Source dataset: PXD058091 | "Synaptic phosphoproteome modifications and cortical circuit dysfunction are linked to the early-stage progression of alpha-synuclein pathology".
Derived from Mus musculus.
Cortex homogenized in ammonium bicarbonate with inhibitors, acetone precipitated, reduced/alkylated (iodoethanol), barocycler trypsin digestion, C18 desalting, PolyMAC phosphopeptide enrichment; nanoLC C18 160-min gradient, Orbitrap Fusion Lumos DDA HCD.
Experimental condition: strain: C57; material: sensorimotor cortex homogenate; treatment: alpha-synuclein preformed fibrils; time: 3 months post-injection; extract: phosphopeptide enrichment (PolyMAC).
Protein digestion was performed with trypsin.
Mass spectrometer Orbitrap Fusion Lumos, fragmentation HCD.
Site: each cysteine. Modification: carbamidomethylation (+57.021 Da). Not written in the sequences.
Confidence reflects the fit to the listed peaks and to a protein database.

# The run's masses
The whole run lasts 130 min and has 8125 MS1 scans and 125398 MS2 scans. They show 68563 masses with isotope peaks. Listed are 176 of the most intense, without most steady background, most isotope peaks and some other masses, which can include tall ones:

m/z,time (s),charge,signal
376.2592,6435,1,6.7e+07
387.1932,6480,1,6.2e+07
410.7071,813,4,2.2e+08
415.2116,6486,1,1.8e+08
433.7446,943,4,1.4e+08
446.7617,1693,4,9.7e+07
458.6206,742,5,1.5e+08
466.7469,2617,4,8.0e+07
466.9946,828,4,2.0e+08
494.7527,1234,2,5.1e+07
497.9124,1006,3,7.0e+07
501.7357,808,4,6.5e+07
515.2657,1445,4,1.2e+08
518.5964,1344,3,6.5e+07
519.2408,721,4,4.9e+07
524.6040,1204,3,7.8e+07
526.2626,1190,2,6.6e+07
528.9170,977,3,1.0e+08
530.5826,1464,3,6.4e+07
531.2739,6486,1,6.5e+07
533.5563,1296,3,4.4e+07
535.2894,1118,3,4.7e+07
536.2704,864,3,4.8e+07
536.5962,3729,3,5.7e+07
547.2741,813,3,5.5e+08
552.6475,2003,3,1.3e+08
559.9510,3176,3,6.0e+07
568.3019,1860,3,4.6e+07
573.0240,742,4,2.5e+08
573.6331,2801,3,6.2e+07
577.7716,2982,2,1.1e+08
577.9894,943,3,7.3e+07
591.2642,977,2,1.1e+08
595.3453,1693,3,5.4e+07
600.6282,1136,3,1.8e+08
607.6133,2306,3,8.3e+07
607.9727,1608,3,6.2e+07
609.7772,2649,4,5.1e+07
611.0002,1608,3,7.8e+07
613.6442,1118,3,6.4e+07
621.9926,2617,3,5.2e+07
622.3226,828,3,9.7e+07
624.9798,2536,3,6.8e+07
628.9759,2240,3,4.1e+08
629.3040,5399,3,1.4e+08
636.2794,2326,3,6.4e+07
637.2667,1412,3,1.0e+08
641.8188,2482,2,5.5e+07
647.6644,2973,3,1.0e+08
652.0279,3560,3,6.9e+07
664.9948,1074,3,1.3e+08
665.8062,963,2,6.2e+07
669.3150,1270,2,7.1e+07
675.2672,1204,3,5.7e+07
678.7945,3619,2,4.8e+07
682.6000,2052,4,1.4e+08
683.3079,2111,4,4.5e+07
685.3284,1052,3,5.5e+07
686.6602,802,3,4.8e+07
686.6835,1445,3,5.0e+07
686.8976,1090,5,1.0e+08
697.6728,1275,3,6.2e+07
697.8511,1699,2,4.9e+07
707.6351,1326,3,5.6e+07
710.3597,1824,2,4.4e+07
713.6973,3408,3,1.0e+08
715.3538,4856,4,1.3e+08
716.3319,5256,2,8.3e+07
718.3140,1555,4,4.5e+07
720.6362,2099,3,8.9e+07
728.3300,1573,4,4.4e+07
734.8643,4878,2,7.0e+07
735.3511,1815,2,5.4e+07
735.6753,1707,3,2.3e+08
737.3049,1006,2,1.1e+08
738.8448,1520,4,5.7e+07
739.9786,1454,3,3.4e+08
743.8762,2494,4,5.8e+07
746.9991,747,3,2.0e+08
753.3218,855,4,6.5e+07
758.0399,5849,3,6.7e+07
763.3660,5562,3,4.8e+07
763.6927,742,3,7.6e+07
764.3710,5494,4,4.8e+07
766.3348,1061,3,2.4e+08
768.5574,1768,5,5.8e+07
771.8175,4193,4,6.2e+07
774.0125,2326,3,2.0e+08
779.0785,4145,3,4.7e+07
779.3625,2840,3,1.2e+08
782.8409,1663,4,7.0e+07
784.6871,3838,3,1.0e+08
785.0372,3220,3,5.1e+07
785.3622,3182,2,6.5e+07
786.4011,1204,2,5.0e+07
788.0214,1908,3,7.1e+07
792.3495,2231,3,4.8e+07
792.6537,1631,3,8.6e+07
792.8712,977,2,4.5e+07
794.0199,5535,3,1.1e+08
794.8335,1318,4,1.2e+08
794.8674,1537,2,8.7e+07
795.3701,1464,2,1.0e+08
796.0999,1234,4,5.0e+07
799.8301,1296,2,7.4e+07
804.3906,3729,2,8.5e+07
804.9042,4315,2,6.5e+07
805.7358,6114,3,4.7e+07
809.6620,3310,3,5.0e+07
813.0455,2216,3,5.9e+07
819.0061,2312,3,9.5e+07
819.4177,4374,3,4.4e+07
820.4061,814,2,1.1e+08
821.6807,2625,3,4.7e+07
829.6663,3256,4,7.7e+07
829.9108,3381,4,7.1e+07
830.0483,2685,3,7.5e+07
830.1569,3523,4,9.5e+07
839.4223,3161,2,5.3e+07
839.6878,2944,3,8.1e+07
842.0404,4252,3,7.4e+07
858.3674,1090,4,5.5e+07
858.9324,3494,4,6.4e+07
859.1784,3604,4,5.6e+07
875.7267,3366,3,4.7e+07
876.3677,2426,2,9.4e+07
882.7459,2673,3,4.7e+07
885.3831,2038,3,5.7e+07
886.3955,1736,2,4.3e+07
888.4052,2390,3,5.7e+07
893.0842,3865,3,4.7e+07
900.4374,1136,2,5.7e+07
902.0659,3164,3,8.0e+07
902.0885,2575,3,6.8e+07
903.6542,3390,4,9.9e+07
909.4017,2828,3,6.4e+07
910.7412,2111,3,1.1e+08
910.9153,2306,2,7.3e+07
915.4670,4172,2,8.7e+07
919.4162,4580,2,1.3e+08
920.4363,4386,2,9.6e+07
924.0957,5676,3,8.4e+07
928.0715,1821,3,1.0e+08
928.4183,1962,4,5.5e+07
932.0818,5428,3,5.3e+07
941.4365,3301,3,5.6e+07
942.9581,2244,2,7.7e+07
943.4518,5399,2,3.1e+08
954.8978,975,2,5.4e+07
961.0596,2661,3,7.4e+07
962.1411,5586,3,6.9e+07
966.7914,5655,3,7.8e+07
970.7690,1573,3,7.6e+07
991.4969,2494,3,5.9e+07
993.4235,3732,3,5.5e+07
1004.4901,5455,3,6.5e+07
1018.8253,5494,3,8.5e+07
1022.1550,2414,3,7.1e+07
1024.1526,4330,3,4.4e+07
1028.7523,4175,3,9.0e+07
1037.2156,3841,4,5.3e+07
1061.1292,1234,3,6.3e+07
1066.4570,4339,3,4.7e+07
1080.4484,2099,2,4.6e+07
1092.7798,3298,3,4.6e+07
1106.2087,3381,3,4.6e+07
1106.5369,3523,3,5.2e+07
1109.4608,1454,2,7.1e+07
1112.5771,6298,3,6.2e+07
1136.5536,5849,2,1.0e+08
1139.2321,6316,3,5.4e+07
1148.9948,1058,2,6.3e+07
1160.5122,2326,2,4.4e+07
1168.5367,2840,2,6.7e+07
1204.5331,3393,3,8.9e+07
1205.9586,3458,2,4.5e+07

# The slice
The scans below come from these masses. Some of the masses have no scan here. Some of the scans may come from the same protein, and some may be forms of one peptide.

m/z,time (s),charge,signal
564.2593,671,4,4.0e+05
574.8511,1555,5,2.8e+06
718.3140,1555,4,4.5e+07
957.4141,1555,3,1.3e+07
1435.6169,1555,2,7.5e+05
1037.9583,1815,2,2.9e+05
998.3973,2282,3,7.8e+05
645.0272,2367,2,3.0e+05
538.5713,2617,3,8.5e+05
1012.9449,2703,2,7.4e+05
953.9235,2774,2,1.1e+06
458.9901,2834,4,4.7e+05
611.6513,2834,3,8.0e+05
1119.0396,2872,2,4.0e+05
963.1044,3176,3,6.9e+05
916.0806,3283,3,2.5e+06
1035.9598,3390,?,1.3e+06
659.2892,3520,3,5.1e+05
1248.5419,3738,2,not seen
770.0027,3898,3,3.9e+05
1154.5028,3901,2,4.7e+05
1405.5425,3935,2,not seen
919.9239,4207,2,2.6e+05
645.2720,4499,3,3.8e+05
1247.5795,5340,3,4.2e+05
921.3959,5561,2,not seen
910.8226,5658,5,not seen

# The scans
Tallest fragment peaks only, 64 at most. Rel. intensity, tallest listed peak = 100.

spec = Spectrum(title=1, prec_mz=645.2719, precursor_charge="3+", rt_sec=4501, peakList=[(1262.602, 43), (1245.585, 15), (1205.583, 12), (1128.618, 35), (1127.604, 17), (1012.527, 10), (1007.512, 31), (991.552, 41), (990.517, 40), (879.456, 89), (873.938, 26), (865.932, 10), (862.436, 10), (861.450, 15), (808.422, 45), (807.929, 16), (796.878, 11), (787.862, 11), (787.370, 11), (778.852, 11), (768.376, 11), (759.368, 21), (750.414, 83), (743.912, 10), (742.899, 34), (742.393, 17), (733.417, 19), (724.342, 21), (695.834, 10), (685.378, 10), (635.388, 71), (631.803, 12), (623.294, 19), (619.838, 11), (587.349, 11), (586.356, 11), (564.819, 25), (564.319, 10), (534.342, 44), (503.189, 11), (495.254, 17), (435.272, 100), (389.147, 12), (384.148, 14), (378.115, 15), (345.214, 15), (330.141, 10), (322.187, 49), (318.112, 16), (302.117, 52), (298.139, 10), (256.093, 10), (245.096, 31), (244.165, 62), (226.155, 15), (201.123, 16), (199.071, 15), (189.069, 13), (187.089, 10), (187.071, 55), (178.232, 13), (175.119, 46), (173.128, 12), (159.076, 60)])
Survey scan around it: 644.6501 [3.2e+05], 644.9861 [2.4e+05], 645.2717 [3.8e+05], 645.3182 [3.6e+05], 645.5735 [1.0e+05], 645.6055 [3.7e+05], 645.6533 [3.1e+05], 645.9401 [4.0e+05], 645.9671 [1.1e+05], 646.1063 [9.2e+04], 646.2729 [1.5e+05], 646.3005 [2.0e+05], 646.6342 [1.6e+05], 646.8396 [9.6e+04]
Rank 1: (ac)-AMGSGGAGS(ph)EQEDTVLFR
Confidence: high
Protein: Survival motor neuron protein (Smn1, P97801)
Peak assignments: TV-CO internal (173.13), y1 (175.12), MG internal (189.07), TV internal (201.12), b2 (245.10), b3 (302.12), y2 (322.19), b4 (389.15), y3 (435.27), y8-H2O++ (495.25), b6 (503.19), y4 (534.34), y11-H3PO4++ (631.80), y5 (635.39), y13-H3PO4++ (695.83), y14-H3PO4++ (724.34), y6 (750.41), y7-H2O (861.45), y7-NH3 (862.44), y7 (879.46), y8 (1007.51), y10-H3PO4 (1205.58), y11-H3PO4 (1262.60)

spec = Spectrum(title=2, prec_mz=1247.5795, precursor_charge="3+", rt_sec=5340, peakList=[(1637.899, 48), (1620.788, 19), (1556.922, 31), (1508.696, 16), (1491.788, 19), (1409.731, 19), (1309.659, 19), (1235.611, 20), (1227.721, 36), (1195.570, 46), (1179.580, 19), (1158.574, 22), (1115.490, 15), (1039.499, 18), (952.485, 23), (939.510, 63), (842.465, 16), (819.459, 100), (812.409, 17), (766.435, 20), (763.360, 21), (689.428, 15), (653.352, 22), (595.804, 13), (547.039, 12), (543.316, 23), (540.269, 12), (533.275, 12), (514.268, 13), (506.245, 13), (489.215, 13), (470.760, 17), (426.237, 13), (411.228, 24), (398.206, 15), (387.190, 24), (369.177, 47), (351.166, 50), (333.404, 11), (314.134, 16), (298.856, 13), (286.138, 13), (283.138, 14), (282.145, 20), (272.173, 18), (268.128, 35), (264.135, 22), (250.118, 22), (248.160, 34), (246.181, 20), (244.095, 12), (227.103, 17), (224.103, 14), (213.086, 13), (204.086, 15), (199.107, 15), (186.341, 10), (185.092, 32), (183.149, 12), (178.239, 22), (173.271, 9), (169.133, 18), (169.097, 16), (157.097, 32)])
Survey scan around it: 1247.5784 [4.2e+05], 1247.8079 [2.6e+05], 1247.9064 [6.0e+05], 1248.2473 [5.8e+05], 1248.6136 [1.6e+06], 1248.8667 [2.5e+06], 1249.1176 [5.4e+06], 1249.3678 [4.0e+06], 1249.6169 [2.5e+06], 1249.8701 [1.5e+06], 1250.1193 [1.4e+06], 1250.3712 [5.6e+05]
Rank 1: SPTTPVDPERQWNLTS(ph)PSEETLNEGEILEYTK
Confidence: medium
Not ruled out: SPTTPVDPERQWNLTSPS(ph)EETLNEGEILEYTK - very low; SPTTPVDPERQWNLT(ph)SPSEETLNEGEILEYTK - very low
Protein: Calmodulin-regulated spectrin-associated protein 2 (Camsap2, Q8C1B1)
Peak assignments, assuming the first: a2 (157.10), b2 (185.09), y2 (248.16), b3-H2O (268.13), b3 (286.14), PSE internal (314.13), b4-H2O (369.18), b4 (387.19), y3 (411.23), y4 (540.27), b11-H2O++ (595.80), y5 (653.35), y6 (766.44), y8 (952.49), y10 (1195.57), y12 (1409.73), b13 (1508.70)

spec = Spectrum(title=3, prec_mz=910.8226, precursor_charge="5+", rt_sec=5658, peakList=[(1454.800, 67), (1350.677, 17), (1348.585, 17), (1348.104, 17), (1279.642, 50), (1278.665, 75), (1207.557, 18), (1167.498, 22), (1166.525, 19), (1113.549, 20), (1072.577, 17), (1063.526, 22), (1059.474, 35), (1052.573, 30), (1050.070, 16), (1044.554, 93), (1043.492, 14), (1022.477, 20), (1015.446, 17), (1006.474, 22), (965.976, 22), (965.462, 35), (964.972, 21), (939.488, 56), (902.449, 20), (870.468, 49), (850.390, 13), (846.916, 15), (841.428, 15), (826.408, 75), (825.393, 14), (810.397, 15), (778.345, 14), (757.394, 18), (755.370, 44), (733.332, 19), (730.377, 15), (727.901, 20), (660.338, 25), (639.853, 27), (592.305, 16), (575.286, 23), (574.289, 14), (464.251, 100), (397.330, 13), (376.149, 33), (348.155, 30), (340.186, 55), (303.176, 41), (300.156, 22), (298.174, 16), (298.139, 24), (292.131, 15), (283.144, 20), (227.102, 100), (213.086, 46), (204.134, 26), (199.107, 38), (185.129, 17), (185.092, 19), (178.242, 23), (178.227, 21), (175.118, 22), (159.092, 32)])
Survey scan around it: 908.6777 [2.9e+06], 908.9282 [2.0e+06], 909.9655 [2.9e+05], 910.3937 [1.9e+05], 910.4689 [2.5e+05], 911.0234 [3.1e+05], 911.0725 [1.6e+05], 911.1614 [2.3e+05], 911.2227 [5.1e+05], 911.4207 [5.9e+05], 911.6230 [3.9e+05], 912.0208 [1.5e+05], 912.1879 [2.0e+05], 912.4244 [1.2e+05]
Rank 1: IADFGMCKENIWDGVTTKTFCGT(ph)PDYIAPEIIAYQPYGK
Confidence: very low
Not ruled out: IADFGMCKENIWDGVTTKTFCGTPDY(ph)IAPEIIAYQPYGK - very low; IADFGMCKENIWDGVT(ph)TKTFCGTPDYIAPEIIAYQPYGK - very low; IADFGMCKENIWDGVTT(ph)KTFCGTPDYIAPEIIAYQPYGK - very low
Protein: Protein kinase C beta type (Prkcb, P68404), if the peptide is right
Peak assignments, assuming the first: W immonium (159.09), b2 (185.13), y2 (204.13), APE internal (298.14), b3 (300.16), PEI internal (340.19), PDY internal (376.15), y4 (464.25), y5-NH3 (575.29), y5 (592.31), b12++ (733.33), y6 (755.37), y7 (826.41), y8 (939.49), y9 (1052.57), y11 (1278.67), y23-H2O++ (1348.10), b23-NH3++ (1348.59)

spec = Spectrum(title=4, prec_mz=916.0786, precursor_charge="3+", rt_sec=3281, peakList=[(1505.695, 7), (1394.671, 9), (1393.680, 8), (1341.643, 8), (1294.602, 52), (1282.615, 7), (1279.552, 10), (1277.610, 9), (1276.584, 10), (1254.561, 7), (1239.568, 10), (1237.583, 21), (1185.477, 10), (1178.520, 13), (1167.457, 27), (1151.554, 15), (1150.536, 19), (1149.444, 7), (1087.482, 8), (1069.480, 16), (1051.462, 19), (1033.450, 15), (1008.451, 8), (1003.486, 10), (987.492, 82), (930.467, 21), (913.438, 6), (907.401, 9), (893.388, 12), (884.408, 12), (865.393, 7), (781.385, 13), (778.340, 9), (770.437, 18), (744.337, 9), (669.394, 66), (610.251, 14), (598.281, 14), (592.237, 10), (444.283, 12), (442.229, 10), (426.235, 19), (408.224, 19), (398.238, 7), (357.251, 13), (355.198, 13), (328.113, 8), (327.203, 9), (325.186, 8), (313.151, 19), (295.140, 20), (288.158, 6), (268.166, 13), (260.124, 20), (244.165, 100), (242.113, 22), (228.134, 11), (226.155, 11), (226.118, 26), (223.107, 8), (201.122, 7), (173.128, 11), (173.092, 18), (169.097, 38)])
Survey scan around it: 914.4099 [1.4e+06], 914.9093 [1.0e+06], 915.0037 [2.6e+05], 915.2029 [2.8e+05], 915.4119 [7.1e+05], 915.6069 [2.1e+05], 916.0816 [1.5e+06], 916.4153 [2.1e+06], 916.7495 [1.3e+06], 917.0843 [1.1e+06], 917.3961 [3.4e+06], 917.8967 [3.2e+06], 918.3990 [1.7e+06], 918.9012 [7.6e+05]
Rank 1: TASISSS(ph)PSEGTPAVGSYGCTPQSLPK
Confidence: low
Not ruled out: TASISSSPS(ph)EGTPAVGSYGCTPQSLPK - very low; TASISS(ph)SPSEGTPAVGSYGCTPQSLPK - very low; TASIS(ph)SSPSEGTPAVGSYGCTPQSLPK - very low
Protein: La-related protein 1 (Larp1, Q6ZQ58)
Peak assignments, assuming the first: PA internal (169.10), b2 (173.09), SI-CO internal (173.13), SI internal (201.12), PQ internal (226.12), y2-H2O (226.16), AVG internal (228.13), b3-H2O (242.11), y2 (244.17), b3 (260.12), PAV internal (268.17), PQS-H2O internal (295.14), PQS internal (313.15), PAVG internal (325.19), b4-H2O (355.20), y3 (357.25), PQSL internal (426.24), b5-H2O (442.23), y4 (444.28), y6 (669.39), y7 (770.44), y15++ (781.39), y8-NH3 (913.44), y8 (930.47), y9 (987.49), b12-H3PO4 (1087.48), y10 (1150.54), b12-H2O (1167.46), y23-H2O++ (1178.52), b12 (1185.48), y11 (1237.58), y12-H2O (1276.58), y12 (1294.60), y13 (1393.68), y13 13C (1394.67)

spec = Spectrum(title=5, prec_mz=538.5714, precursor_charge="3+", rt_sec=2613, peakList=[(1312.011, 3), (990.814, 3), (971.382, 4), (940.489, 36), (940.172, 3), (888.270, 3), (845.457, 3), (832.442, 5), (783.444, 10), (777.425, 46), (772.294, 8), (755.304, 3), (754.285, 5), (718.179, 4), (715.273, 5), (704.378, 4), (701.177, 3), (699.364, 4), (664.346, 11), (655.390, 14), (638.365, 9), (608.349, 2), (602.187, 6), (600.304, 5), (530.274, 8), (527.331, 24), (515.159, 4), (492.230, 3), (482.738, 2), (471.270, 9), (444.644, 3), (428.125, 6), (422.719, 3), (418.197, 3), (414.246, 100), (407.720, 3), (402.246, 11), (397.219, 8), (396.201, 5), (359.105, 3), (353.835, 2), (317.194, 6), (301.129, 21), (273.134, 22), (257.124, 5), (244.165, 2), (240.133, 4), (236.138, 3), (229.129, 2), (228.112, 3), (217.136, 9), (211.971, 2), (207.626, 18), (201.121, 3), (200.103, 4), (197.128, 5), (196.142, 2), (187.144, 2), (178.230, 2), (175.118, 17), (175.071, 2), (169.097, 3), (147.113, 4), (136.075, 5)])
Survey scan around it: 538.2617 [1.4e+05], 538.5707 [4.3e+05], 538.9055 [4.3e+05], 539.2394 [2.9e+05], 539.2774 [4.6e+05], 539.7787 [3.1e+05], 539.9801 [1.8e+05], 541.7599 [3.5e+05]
Rank 1: SSSCES(ph)LGAQLPAAR
Confidence: medium
Not ruled out: SSS(ph)CESLGAQLPAAR - very low
Protein: Phosphatidylinositol-3,5-bisphosphate 3-phosphatase MTMR2 (Mtmr2, Q9Z2D1)
Peak assignments, assuming the first: PA internal (169.10), b2 (175.07), y1 (175.12), AQ internal (200.10), y4++ (207.63), y2-NH3 (229.13), PAA internal (240.13), GAQ internal (257.12), y3 (317.19), y4-NH3 (397.22), y4 (414.25), y5 (527.33), y6-NH3 (638.37), y6 (655.39), b6 (718.18), y8 (783.44), b8 (888.27)
Likely also present: HYLFDVQR (2+, m/z 539.28): b2 (301.13), y3 (402.25), y5 (664.35), y6 (777.43), y7 (940.49)

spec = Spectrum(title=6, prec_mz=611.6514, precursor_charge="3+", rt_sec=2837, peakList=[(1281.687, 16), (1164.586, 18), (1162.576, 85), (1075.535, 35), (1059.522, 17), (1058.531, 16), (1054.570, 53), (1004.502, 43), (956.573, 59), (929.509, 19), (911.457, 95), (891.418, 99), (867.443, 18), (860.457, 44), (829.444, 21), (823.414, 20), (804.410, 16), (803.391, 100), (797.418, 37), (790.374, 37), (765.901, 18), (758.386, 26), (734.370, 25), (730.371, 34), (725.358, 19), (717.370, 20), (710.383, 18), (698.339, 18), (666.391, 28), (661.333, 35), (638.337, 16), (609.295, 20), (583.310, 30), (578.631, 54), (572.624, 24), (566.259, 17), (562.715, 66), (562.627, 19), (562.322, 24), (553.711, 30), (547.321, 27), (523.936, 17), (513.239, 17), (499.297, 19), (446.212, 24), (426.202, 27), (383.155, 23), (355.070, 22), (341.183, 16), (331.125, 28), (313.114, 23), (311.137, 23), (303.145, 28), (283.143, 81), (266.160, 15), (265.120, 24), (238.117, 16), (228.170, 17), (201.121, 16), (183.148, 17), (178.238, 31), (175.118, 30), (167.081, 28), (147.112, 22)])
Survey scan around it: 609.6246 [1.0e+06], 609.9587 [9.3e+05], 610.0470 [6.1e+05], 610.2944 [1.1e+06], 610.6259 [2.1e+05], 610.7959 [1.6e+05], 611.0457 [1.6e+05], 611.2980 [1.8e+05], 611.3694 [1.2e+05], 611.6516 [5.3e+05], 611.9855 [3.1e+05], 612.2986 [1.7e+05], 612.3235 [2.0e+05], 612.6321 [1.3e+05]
Rank 1: VKGDGTISAITEKETHF
Confidence: high
Protein: Sodium- and chloride-dependent GABA transporter 3 (Slc6a11, P31650)
Peak assignments: b2 (228.17), y2 (303.15), GDGT internal (331.13), y7++ (446.21), y16+++ (578.63), y11++ (638.34), y5 (661.33), y13++ (717.37), b15++ (765.90), y6 (790.37), y15++ (803.39), b9 (829.44), y16++ (867.44), y7 (891.42), y8 (1004.50), y9-NH3 (1058.53), y9 (1075.54), y10 (1162.58)

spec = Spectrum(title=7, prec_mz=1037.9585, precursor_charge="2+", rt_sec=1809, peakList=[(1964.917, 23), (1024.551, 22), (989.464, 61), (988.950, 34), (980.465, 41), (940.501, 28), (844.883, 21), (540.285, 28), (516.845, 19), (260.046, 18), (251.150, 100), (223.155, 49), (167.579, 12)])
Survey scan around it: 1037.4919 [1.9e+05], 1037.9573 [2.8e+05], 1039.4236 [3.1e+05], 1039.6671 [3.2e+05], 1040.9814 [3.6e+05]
Rank 1: HLSSTS(ph)DDEPLSSVNHAAK
Confidence: very low
Not ruled out: HLS(ph)STSDDEPLSSVNHAAK - very low; HLSS(ph)TSDDEPLSSVNHAAK - very low; HLSSTSDDEPLS(ph)SVNHAAK - very low
Protein: Cap-specific mRNA (nucleoside-2'-O-)-methyltransferase 1 (Cmtr1, Q9DBC3), if the peptide is right
Peak assignments, assuming the first: a2 (223.16), b2 (251.15), y5 (540.29), b16-H3PO4++ (844.88), precursor-H3PO4++ (988.95)

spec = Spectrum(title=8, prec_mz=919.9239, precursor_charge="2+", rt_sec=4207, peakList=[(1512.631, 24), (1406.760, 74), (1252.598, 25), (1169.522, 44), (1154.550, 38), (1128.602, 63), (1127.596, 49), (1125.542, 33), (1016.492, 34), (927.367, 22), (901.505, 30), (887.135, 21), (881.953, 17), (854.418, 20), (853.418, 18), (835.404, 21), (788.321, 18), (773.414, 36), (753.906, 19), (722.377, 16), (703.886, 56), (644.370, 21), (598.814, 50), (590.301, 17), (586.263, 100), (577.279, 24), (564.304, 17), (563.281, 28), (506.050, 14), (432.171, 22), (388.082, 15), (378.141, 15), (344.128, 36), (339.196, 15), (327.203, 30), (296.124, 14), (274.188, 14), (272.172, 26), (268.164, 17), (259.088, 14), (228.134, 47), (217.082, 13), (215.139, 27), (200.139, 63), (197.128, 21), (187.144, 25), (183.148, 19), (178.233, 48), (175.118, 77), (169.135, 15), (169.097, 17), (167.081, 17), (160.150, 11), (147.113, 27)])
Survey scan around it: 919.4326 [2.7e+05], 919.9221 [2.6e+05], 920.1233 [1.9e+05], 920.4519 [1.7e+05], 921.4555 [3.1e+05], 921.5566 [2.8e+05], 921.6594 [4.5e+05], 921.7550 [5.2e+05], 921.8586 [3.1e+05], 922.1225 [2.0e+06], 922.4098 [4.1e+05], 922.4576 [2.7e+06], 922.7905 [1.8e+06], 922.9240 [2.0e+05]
Rank 1: NLVPMDPNGLSDPY(ph)VK
Confidence: fairly high
Protein: Protein kinase C beta type (Prkcb, P68404)
Peak assignments: y1 (147.11), a2 (200.14), b2 (228.13), b3 (327.20), PMD internal (344.13), y4 (586.26), y6 (788.32), y10 (1169.52), y13 (1512.63)

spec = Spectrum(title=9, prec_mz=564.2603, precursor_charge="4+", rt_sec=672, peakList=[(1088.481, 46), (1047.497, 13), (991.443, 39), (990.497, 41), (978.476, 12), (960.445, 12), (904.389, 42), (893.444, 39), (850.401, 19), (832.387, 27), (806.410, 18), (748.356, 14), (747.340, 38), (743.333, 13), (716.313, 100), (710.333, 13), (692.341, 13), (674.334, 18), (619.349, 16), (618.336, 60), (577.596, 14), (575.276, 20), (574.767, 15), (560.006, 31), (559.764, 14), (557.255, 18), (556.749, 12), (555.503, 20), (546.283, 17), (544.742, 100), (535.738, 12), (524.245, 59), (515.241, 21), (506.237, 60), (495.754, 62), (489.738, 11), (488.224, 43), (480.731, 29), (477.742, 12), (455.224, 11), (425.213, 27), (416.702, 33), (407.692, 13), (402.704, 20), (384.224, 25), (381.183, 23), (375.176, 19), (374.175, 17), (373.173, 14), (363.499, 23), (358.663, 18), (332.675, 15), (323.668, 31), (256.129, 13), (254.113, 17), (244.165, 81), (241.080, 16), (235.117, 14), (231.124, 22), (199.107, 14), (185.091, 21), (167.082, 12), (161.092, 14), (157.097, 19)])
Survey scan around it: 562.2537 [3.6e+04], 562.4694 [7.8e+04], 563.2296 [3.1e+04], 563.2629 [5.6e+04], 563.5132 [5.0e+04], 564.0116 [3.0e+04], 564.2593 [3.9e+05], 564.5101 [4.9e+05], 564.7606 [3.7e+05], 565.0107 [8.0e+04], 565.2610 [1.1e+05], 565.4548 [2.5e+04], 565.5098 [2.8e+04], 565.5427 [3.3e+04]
Rank 1: EEKHPASAQSTPSSTPHAS(ph)PK
Confidence: high
Protein: Putative monooxygenase p33MONOX (P33monox, Q9DBN4)
Peak assignments: y3-H3PO4++ (157.10), b3-H2O++ (185.09), TP internal (199.11), HP internal (235.12), b2-H2O (241.08), y2 (244.17), b4-NH3++ (254.11), PAS internal (256.13), y6++ (358.66), y10+++ (363.50), STPS internal (373.17), b7-H2O++ (381.18), y4-H3PO4 (384.22), b8-H2O++ (416.70), PASAQ internal (455.22), b9-H2O++ (480.73), b9++ (489.74), y10-H3PO4++ (495.75), b4-H2O (506.24), b4 (524.25), y10-H2O++ (535.74), y10++ (544.74), y11-H3PO4++ (546.28), precursor-H2O++++ (559.76), precursor-NH3++++ (560.01), b11-H2O++ (574.77), y17+++ (577.60), y6-H3PO4 (618.34), b6-H2O (674.33), b6 (692.34), b14-H2O++ (710.33), y6 (716.31), y8-H3PO4 (806.41), b8-H2O (832.39), b8 (850.40), y9-H3PO4 (893.44), y8 (904.39), b9-H2O (960.45), b9 (978.48), y10-H3PO4 (990.50), y9 (991.44), b10-H2O (1047.50), y10 (1088.48)

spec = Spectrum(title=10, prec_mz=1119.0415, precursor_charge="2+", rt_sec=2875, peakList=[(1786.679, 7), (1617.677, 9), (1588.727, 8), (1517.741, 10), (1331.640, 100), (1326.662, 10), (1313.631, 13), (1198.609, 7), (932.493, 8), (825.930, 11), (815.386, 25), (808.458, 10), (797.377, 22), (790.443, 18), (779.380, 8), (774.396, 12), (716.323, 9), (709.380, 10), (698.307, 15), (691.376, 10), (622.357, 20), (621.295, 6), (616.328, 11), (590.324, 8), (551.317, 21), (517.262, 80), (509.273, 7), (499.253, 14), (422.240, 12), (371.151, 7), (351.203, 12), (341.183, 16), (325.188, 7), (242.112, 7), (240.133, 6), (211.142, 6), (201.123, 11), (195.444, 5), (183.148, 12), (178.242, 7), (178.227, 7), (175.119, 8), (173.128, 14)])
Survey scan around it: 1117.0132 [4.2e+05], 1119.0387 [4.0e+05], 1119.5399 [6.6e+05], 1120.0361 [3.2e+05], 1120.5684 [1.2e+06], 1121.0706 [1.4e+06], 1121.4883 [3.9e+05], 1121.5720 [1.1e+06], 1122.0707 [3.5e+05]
Rank 1: TVGT(ph)PIASVPGSTNTGTVPGSEK
Confidence: medium
Not ruled out: T(ph)VGTPIASVPGSTNTGTVPGSEK - very low
Protein: 26S proteasome non-ATPase regulatory subunit 1 (Psmd1, Q3TXS7)
Peak assignments, assuming the first: a2 (173.13), PI-CO internal (183.15), b2 (201.12), PI internal (211.14), b3-H2O (240.13), PGS internal (242.11), b4-H3PO4 (341.18), y5-H2O (499.25), y5 (517.26), b6-H3PO4 (551.32), y6 (616.33), b7-H3PO4 (622.36), b8-H3PO4 (709.38), y8 (774.40), b9-H3PO4 (808.46), y14-H2O (1313.63), y14 (1331.64), y16 (1517.74)

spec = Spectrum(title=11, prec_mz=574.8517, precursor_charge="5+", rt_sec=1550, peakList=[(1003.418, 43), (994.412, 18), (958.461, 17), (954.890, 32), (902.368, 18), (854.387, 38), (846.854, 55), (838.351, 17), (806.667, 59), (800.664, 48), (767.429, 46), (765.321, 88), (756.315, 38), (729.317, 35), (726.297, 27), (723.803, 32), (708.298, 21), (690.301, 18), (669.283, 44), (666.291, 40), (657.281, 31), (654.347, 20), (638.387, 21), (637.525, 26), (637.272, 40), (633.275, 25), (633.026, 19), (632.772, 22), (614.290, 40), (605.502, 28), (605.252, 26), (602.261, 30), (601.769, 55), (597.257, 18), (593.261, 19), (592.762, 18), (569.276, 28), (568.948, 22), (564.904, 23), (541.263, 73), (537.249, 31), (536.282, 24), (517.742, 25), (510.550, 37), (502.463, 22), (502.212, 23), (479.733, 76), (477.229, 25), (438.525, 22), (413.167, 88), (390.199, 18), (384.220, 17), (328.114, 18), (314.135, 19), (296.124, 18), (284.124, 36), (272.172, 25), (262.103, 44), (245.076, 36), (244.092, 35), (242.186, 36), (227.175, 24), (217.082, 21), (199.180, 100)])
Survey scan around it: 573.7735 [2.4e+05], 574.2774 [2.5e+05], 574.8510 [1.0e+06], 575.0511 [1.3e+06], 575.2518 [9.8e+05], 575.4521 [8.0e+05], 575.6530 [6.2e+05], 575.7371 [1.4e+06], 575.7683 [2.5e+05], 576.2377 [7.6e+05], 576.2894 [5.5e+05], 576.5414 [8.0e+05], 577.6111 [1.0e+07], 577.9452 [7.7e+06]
Rank 1: LLKPGEEPSEYT(ph)DEEDTKDHSKQD
Confidence: fairly high
Not ruled out: LLKPGEEPS(ph)EYTDEEDTKDHSKQD - very low
Protein: Membrane-associated progesterone receptor component 2 (Pgrmc2, Q80UU9)
Peak assignments, assuming the first: a2 (199.18), SE internal (217.08), b2 (227.18), LK internal (242.19), y2-H2O (244.09), y2-NH3 (245.08), y2 (262.10), PGE internal (284.12), EPS-H2O internal (296.12), EPS internal (314.14), b7++ (384.22), y3 (390.20), PGEE internal (413.17), y4 (477.23), y8++ (479.73), y9++ (537.25), y10-H2O++ (592.76), y10-NH3++ (593.26), y5-NH3 (597.26), y10++ (601.77), y5 (614.29), b6 (638.39), y11-H2O++ (657.28), y11++ (666.29), y12++ (723.80), y6 (729.32), y13-H3PO4++ (765.32), b7 (767.43), y14-H3PO4++ (846.85), y16-H3PO4++ (954.89), y8 (958.46), y17-H3PO4++ (1003.42)

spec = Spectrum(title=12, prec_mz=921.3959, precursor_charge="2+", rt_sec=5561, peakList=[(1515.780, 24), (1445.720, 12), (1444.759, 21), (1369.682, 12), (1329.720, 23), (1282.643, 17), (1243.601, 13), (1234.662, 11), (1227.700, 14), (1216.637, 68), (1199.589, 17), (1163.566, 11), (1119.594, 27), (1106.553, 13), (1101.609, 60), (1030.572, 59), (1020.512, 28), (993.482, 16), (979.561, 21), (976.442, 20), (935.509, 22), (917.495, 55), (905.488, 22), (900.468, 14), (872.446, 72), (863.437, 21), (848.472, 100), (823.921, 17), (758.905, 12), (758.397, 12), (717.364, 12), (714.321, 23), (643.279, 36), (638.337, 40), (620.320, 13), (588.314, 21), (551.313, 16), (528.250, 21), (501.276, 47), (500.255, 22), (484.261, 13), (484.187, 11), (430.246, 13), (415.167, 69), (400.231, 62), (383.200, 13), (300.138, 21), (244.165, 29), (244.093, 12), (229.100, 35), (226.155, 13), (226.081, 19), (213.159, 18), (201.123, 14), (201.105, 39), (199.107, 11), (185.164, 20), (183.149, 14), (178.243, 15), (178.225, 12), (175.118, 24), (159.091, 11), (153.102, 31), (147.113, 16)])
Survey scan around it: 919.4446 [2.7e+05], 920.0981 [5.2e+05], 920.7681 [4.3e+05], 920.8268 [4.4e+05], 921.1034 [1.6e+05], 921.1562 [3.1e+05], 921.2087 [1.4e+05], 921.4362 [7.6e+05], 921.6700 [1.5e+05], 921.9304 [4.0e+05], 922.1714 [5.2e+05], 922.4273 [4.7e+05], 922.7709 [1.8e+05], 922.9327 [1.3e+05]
Rank 1: S(ph)SSMSYVDGFIGTWPK
Confidence: low
Not ruled out: SSS(ph)MSYVDGFIGTWPK - very low; SS(ph)SMSYVDGFIGTWPK - very low
Protein: Calmodulin-regulated spectrin-associated protein 2 (Camsap2, Q8C1B1)
Peak assignments, assuming the first: y1 (147.11), W immonium (159.09), y2-H2O (226.16), b3-H3PO4 (244.09), y2 (244.17), y3 (430.25), y5 (588.31), y7 (848.47), y8 (905.49), y9 (1020.51), y10 (1119.59), y11 (1282.64), y12 (1369.68)

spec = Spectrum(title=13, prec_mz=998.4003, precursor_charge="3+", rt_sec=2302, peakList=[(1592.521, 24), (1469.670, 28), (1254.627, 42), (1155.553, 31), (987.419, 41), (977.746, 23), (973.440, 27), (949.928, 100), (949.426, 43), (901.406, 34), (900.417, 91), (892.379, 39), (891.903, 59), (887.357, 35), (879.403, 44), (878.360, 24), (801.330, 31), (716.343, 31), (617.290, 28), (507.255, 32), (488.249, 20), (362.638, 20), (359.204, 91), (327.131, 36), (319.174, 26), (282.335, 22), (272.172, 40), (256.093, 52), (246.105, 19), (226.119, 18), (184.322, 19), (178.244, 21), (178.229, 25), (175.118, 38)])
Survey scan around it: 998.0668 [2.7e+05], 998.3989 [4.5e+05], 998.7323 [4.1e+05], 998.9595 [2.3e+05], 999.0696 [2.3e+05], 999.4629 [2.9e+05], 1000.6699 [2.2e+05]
Rank 1: DGTAPPPQSPSSPGSGQDEDWS(ph)DEESPR at M+1
Confidence: fairly high
Protein: Protein kinase C and casein kinase II substrate protein 3 (Pacsin3, Q99JB8)
Peak assignments: y1 (175.12), a3 (246.11), b3-H2O (256.09), y2 (272.17), b4-H2O (327.13), y3 (359.20), y4 (488.25), PPPQS internal (507.26), y5 (617.29), y7-H3PO4 (801.33), y8-H3PO4 (987.42)

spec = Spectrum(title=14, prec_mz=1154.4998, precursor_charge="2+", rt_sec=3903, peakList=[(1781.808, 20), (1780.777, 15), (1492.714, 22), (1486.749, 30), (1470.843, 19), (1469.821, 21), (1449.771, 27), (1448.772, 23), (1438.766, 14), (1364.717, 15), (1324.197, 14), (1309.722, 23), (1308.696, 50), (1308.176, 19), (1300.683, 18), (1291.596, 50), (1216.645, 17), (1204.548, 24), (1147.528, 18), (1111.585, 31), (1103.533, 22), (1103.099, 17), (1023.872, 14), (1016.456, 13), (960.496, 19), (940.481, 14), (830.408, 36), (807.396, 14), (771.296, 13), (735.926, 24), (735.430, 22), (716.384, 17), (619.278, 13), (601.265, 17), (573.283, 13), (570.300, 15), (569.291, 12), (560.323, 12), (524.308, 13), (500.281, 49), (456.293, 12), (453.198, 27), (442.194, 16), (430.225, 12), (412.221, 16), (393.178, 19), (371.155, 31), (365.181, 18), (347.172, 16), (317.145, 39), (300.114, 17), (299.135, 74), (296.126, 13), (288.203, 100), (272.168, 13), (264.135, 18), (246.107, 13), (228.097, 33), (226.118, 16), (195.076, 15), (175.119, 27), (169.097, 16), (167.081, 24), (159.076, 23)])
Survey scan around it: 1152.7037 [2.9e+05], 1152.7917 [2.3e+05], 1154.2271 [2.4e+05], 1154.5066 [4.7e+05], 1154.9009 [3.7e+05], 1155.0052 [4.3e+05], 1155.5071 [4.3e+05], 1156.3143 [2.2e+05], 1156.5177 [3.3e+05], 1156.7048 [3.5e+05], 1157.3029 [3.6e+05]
Rank 1: SASAISSDSISTSADNFS(ph)PDLR
Confidence: high
Protein: Phosphatidylinositol-3,5-bisphosphate 3-phosphatase MTMR2 (Mtmr2, Q9Z2D1)
Peak assignments: b2 (159.08), y1 (175.12), b3-H2O (228.10), b3 (246.11), y2 (288.20), b4-H2O (299.14), b4 (317.15), b5-H2O (412.22), b5 (430.23), y4 (500.28), y7-H3PO4 (830.41), y11-H3PO4 (1204.55), y12-H3PO4 (1291.60), y17-H3PO4 (1780.78)

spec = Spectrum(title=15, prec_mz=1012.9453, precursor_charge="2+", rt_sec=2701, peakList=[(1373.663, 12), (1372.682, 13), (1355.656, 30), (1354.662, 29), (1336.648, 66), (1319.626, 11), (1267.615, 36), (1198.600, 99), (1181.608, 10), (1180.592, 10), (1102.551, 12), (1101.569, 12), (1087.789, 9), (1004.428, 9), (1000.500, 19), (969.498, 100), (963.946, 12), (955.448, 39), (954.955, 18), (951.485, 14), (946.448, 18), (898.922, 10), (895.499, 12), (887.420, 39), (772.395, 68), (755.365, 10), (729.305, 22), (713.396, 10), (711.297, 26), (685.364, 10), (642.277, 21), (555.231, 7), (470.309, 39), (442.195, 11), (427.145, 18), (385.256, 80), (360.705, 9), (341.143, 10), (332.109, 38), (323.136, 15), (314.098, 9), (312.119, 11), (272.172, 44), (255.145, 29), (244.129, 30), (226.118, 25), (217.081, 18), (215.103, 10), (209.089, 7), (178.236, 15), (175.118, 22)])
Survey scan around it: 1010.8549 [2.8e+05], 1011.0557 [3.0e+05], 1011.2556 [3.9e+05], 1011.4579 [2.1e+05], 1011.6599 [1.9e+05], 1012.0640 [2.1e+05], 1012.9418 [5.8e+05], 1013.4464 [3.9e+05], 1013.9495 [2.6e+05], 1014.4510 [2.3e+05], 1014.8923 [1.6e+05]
Rank 1: (ac)-ATDDKSS(ph)PTLDSANDLPR
Confidence: low
Not ruled out: (ac)-AT(ph)DDKSSPTLDSANDLPR - low; (ac)-ATDDKS(ph)SPTLDSANDLPR - very low
Protein: 1-phosphatidylinositol 3-phosphate 5-kinase (Pikfyve, Q9Z1T6)
Peak assignments, assuming the first: y1 (175.12), b2 (215.10), TD internal (217.08), DK internal (244.13), y2-NH3 (255.15), y2 (272.17), b3-H2O (312.12), TDD-H2O internal (314.10), TDD internal (332.11), y3 (385.26), b4-H2O (427.15), b6-H2O (642.28), y6 (685.36), b7-H3PO4 (729.31), y7-NH3 (755.37), y7 (772.40), y8 (887.42), precursor-H3PO4++ (963.95), y9 (1000.50), precursor-NH3++ (1004.43), y11-H2O (1180.59), y11 (1198.60), y12-H3PO4 (1267.62), y13-H3PO4 (1354.66), y13-H3PO4 13C (1355.66)

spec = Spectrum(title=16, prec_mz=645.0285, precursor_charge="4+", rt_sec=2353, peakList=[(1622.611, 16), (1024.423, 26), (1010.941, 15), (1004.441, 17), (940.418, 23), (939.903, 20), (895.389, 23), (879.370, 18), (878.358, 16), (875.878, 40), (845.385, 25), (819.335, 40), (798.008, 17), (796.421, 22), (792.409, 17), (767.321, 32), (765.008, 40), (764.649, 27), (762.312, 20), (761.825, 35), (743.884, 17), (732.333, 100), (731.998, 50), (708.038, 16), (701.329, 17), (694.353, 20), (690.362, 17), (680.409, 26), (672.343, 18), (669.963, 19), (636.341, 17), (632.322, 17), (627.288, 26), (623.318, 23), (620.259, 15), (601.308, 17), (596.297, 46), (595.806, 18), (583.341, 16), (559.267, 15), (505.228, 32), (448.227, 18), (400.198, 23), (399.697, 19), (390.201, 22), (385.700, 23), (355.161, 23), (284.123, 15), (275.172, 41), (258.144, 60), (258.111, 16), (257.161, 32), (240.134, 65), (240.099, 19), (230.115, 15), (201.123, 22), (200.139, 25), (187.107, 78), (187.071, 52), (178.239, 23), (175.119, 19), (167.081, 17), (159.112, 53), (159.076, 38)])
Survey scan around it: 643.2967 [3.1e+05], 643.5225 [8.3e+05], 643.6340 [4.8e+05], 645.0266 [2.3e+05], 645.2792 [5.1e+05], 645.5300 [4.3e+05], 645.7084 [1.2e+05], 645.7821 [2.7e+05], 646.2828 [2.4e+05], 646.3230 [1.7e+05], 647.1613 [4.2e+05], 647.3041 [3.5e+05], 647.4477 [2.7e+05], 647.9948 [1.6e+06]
Rank 1: ADVSVEKLDGES(ph)DKEQFDDDQK
Confidence: high
Protein: Calmodulin-regulated spectrin-associated protein 2 (Camsap2, Q8C1B1)
Peak assignments: a2 (159.08), b2 (187.07), y2-H2O (257.16), a3 (258.14), y2 (275.17), b4-H2O (355.16), y3 (390.20), y4 (505.23), y5 (620.26), y13-H3PO4++ (761.83), y19+++ (764.65), y6 (767.32), y14-H3PO4++ (819.34), y15-H3PO4++ (875.88), y7-NH3 (878.36), y7 (895.39), y16-H3PO4++ (939.90), y17-H3PO4++ (1004.44), y8 (1024.42)

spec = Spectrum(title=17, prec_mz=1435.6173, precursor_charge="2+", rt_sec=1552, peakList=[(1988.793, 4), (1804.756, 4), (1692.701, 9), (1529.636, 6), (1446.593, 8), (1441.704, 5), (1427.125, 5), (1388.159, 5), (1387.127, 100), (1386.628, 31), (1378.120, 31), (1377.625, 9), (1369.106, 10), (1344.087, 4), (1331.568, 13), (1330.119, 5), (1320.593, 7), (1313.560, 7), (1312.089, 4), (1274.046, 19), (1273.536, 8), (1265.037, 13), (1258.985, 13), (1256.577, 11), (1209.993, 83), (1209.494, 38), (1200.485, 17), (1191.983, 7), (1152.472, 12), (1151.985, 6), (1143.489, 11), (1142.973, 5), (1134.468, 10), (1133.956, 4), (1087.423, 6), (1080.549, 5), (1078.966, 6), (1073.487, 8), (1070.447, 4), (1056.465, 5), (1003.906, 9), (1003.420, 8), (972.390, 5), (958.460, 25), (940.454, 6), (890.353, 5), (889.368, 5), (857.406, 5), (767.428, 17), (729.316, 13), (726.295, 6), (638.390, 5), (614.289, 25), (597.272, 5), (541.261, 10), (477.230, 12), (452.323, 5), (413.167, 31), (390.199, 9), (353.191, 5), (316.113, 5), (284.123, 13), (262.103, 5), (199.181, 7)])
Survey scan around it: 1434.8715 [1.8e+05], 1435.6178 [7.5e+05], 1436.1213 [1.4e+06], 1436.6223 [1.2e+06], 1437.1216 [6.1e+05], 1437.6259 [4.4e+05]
Same neutral mass as scan 11, at another charge and at about the same time. Shared peaks include scan 11's b6, b7, y2, y3, y4, y5, y6 and y8.
Rank 1: LLKPGEEPSEYT(ph)DEEDTKDHSKQD
Confidence: fairly high
Not ruled out: LLKPGEEPS(ph)EYTDEEDTKDHSKQD - very low
Protein: Membrane-associated progesterone receptor component 2 (Pgrmc2, Q80UU9)
Peak assignments, assuming the first: a2 (199.18), y2 (262.10), PGE internal (284.12), GEE internal (316.11), HSK internal (353.19), y3 (390.20), PGEE internal (413.17), b4 (452.32), y4 (477.23), y5 (614.29), b6 (638.39), y6 (729.32), b7 (767.43), y7 (857.41), y8-H2O (940.45), y8 (958.46), y17-H3PO4++ (1003.42), y9-NH3 (1056.47), y9 (1073.49), b10 (1080.55), y21-H3PO4++ (1209.49), y21-H3PO4++ 13C (1209.99), y22-H3PO4++ (1273.54), y22-H3PO4++ 13C (1274.05), y11-H2O (1313.56), y11 (1331.57), b23++ (1369.11), precursor-H3PO4++ (1386.63), precursor-H3PO4++ 13C (1387.13), y12 (1446.59), y13-H3PO4 (1529.64), y14-H3PO4 (1692.70)

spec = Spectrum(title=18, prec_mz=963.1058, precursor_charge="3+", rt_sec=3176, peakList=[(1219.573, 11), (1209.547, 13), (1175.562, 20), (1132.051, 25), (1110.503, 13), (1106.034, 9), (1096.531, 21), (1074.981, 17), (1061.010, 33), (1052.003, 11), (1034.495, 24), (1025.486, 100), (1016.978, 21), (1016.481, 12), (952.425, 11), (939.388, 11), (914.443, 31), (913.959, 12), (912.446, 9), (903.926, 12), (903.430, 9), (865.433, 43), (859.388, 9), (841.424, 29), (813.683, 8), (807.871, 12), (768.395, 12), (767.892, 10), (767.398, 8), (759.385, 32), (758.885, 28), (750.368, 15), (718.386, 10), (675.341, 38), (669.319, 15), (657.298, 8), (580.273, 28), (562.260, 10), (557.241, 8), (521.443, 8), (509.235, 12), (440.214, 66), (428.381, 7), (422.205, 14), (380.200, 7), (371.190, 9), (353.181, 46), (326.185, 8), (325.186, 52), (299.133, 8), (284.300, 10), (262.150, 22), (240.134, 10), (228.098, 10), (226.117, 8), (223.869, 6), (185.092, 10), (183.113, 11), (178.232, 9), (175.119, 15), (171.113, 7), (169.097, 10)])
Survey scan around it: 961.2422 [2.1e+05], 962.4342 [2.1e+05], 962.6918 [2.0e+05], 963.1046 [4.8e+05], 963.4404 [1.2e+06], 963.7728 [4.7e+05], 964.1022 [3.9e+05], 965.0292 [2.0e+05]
Rank 1: (pyro)-QAGLSSAAAPFSSDSPRPTHPS(ph)PQSSTR
Confidence: fairly high
Protein: Calmodulin-regulated spectrin-associated protein 2 (Camsap2, Q8C1B1)
Peak assignments: AP internal (169.10), GL internal (171.11), y1 (175.12), SP internal (185.09), PQ internal (226.12), AAP internal (240.13), a4 (325.19), b4 (353.18), b5-H2O (422.21), b5 (440.21), b6-H2O (509.24), b7-H2O (580.27), b8 (669.32), y6 (675.34), y14-H3PO4++ (758.89), y14-H3PO4++ 13C (759.39), y14++ (807.87), y8-H3PO4 (841.42), y17-H3PO4++ (903.43), y17-H3PO4++ 13C (903.93), y8 (939.39), y17++ (952.43), y19-H3PO4++ (1025.49), y20-H3PO4++ (1061.01), y21-H3PO4++ (1096.53), y22-H3PO4++ (1132.05), y23-H3PO4++ (1175.56)

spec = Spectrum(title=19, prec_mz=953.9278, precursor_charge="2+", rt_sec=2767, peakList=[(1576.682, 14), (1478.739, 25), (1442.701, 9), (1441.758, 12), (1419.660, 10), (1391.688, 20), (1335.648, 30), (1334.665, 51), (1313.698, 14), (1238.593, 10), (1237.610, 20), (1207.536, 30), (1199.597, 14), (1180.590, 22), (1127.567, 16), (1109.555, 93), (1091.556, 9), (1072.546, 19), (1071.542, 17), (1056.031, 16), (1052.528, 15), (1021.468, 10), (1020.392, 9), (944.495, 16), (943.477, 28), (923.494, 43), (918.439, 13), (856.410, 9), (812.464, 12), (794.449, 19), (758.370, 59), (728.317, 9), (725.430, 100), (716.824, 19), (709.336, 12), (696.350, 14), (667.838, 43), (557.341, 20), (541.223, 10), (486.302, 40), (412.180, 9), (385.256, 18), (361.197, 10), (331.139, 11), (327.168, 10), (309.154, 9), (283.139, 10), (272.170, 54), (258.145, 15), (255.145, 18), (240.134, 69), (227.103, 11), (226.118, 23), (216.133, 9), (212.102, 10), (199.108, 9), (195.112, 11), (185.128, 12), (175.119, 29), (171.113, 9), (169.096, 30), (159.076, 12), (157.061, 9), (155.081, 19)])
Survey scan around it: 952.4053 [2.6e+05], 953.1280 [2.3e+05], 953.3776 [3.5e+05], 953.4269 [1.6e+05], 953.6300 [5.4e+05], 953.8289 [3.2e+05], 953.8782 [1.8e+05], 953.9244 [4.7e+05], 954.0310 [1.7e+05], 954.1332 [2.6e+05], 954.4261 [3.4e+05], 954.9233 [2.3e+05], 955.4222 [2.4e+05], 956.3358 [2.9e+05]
Rank 1: GLCSGPGAGEES(ph)PAATLPR
Confidence: fairly high
Protein: Membrane-associated progesterone receptor component 2 (Pgrmc2, Q80UU9)
Peak assignments: GP internal (155.08), PA internal (169.10), b2 (171.11), y1 (175.12), GPG internal (212.10), PGA internal (226.12), PAA internal (240.13), y2-NH3 (255.15), y2 (272.17), GPGA internal (283.14), b3 (331.14), y3 (385.26), PGAGE internal (412.18), y4 (486.30), PGAGEE internal (541.22), y5 (557.34), y14-H3PO4++ (667.84), y15-H3PO4++ (696.35), y14++ (716.82), y7 (725.43), y8-H3PO4 (794.45), y9-H3PO4 (923.49), y9 (1021.47), y10-H3PO4 (1052.53), y11-H3PO4 (1109.56), y12-H3PO4 (1180.59), y11 (1207.54), y13-H3PO4 (1237.61), y14-H3PO4 (1334.67), y15-H3PO4 (1391.69), y16-H3PO4 (1478.74), y16 (1576.68)

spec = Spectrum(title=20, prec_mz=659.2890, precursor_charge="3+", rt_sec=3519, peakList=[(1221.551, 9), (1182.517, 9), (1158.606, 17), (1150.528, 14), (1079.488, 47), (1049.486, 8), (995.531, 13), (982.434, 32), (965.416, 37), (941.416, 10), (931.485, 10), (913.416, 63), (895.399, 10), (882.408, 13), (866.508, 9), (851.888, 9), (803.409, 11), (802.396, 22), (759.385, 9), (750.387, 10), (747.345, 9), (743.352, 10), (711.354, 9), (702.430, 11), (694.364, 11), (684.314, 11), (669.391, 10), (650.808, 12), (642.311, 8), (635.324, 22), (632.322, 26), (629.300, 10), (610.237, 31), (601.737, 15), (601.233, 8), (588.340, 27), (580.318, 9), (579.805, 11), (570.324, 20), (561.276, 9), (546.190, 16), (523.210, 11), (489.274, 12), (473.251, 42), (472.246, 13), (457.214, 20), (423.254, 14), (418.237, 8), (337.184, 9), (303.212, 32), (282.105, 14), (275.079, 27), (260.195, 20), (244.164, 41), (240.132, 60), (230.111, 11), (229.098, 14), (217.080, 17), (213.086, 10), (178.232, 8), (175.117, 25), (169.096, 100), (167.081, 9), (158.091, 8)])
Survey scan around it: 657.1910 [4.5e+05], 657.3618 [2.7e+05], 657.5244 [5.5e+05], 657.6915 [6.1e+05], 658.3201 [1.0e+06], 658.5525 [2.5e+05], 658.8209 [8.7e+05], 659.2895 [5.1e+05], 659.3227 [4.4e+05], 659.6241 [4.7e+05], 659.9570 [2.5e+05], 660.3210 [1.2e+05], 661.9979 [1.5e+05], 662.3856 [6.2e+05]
Rank 1: NCSETQYES(ph)KVFYLK
Confidence: high
Protein: 14-3-3 protein gamma (Ywhag, P61982)
Peak assignments: y2 (260.20), b2 (275.08), y3 (423.25), y4 (570.32), y9-H3PO4++ (579.81), y5 (669.39), y10-NH3++ (684.31), y11-H3PO4++ (694.36), y11++ (743.35), y13-H3PO4++ (802.40), y7-H3PO4 (866.51), y14-H3PO4++ (882.41), y9-H3PO4 (1158.61)

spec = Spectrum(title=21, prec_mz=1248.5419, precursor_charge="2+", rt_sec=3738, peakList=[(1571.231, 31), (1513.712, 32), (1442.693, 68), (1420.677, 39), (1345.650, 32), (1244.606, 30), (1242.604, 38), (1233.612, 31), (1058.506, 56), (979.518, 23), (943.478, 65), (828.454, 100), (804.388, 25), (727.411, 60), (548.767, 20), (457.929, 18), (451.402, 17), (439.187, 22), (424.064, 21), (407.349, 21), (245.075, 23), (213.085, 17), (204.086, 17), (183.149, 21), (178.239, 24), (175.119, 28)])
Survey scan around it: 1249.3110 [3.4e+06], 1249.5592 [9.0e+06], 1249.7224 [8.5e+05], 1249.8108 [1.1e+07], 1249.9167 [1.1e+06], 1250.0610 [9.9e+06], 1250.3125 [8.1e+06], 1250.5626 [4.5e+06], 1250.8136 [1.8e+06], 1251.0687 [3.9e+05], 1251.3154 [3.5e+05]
Rank 1: unidentified

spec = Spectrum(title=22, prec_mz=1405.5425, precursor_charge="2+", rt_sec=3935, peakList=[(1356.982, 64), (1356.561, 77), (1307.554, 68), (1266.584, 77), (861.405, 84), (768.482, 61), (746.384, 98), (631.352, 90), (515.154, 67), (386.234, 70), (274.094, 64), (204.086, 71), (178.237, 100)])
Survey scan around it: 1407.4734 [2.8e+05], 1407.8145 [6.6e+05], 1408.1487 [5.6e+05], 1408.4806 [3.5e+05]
Rank 1: NTFTAWS(ph)EEDS(ph)DYEIDDRDVNK at M+1
Confidence: very low
Not ruled out: NTFT(ph)AWSEEDS(ph)DYEIDDRDVNK at M+1 - very low; NT(ph)FTAWSEEDS(ph)DYEIDDRDVNK at M+1 - very low; NTFT(ph)AWS(ph)EEDSDYEIDDRDVNK at M+1 - very low
Protein: La-related protein 1 (Larp1, Q6ZQ58), if the peptide is right
Peak assignments, assuming the first: y5 (631.35), y6 (746.38), y7 (861.41), y10 (1266.58)

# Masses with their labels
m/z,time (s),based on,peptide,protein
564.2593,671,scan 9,EEKHPASAQSTPSSTPHAS(ph)PK,P33monox
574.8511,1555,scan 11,LLKPGEEPSEYT(ph)DEEDTKDHSKQD (site uncertain),Pgrmc2
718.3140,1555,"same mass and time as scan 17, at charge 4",LLKPGEEPSEYT(ph)DEEDTKDHSKQD (site uncertain),Pgrmc2
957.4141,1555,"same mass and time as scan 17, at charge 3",LLKPGEEPSEYT(ph)DEEDTKDHSKQD (site uncertain),Pgrmc2
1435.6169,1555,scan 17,LLKPGEEPSEYT(ph)DEEDTKDHSKQD (site uncertain),Pgrmc2
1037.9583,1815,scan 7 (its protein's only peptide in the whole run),HLSSTS(ph)DDEPLSSVNHAAK (only a guess),"Cmtr1, if the peptide is right (rests on one peptide)"
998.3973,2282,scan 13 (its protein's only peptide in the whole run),DGTAPPPQSPSSPGSGQDEDWS(ph)DEESPR at M+1,Pacsin3 (rests on one peptide)
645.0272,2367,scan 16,ADVSVEKLDGES(ph)DKEQFDDDQK,Camsap2
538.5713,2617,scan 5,SSSCES(ph)LGAQLPAAR (site uncertain),Mtmr2
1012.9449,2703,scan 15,(ac)-ATDDKSS(ph)PTLDSANDLPR (site uncertain),Pikfyve
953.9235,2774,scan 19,GLCSGPGAGEES(ph)PAATLPR,Pgrmc2
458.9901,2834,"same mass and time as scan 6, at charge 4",VKGDGTISAITEKETHF,Slc6a11
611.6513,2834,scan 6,VKGDGTISAITEKETHF,Slc6a11
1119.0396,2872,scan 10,TVGT(ph)PIASVPGSTNTGTVPGSEK (site uncertain),Psmd1
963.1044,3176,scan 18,(pyro)-QAGLSSAAAPFSSDSPRPTHPS(ph)PQSSTR,Camsap2
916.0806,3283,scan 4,TASISSS(ph)PSEGTPAVGSYGCTPQSLPK (site uncertain),Larp1
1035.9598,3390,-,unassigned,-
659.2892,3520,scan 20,NCSETQYES(ph)KVFYLK,Ywhag
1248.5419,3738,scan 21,unassigned,-
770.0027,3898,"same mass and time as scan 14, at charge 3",SASAISSDSISTSADNFS(ph)PDLR,Mtmr2
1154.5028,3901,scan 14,SASAISSDSISTSADNFS(ph)PDLR,Mtmr2
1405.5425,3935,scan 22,NTFTAWS(ph)EEDS(ph)DYEIDDRDVNK at M+1 (only a guess),"Larp1, if the peptide is right"
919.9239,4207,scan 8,NLVPMDPNGLSDPY(ph)VK,Prkcb
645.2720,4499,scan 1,(ac)-AMGSGGAGS(ph)EQEDTVLFR,Smn1
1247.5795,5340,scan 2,SPTTPVDPERQWNLTS(ph)PSEETLNEGEILEYTK (site uncertain),Camsap2
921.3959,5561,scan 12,S(ph)SSMSYVDGFIGTWPK (site uncertain),Camsap2
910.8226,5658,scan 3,IADFGMCKENIWDGVTTKTFCGT(ph)PDYIAPEIIAYQPYGK (only a guess),"Prkcb, if the peptide is right"

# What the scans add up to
- Scans 2, 12, 16 and 18: 4 peptides of Calmodulin-regulated spectrin-associated protein 2 (Camsap2, Q8C1B1). These scans cover residues 389-404, 836-867, 922-949 and 1109-1130 of its 1461 residues.
- Scans 5 and 14: 2 peptides of Phosphatidylinositol-3,5-bisphosphate 3-phosphatase MTMR2 (Mtmr2, Q9Z2D1). These scans cover residues 4-18 and 41-62 of its 643 residues.
- Scans 11, 17 and 19: 2 peptides of Membrane-associated progesterone receptor component 2 (Pgrmc2, Q80UU9). These scans cover residues 73-91 and 194-217 of its 217 residues.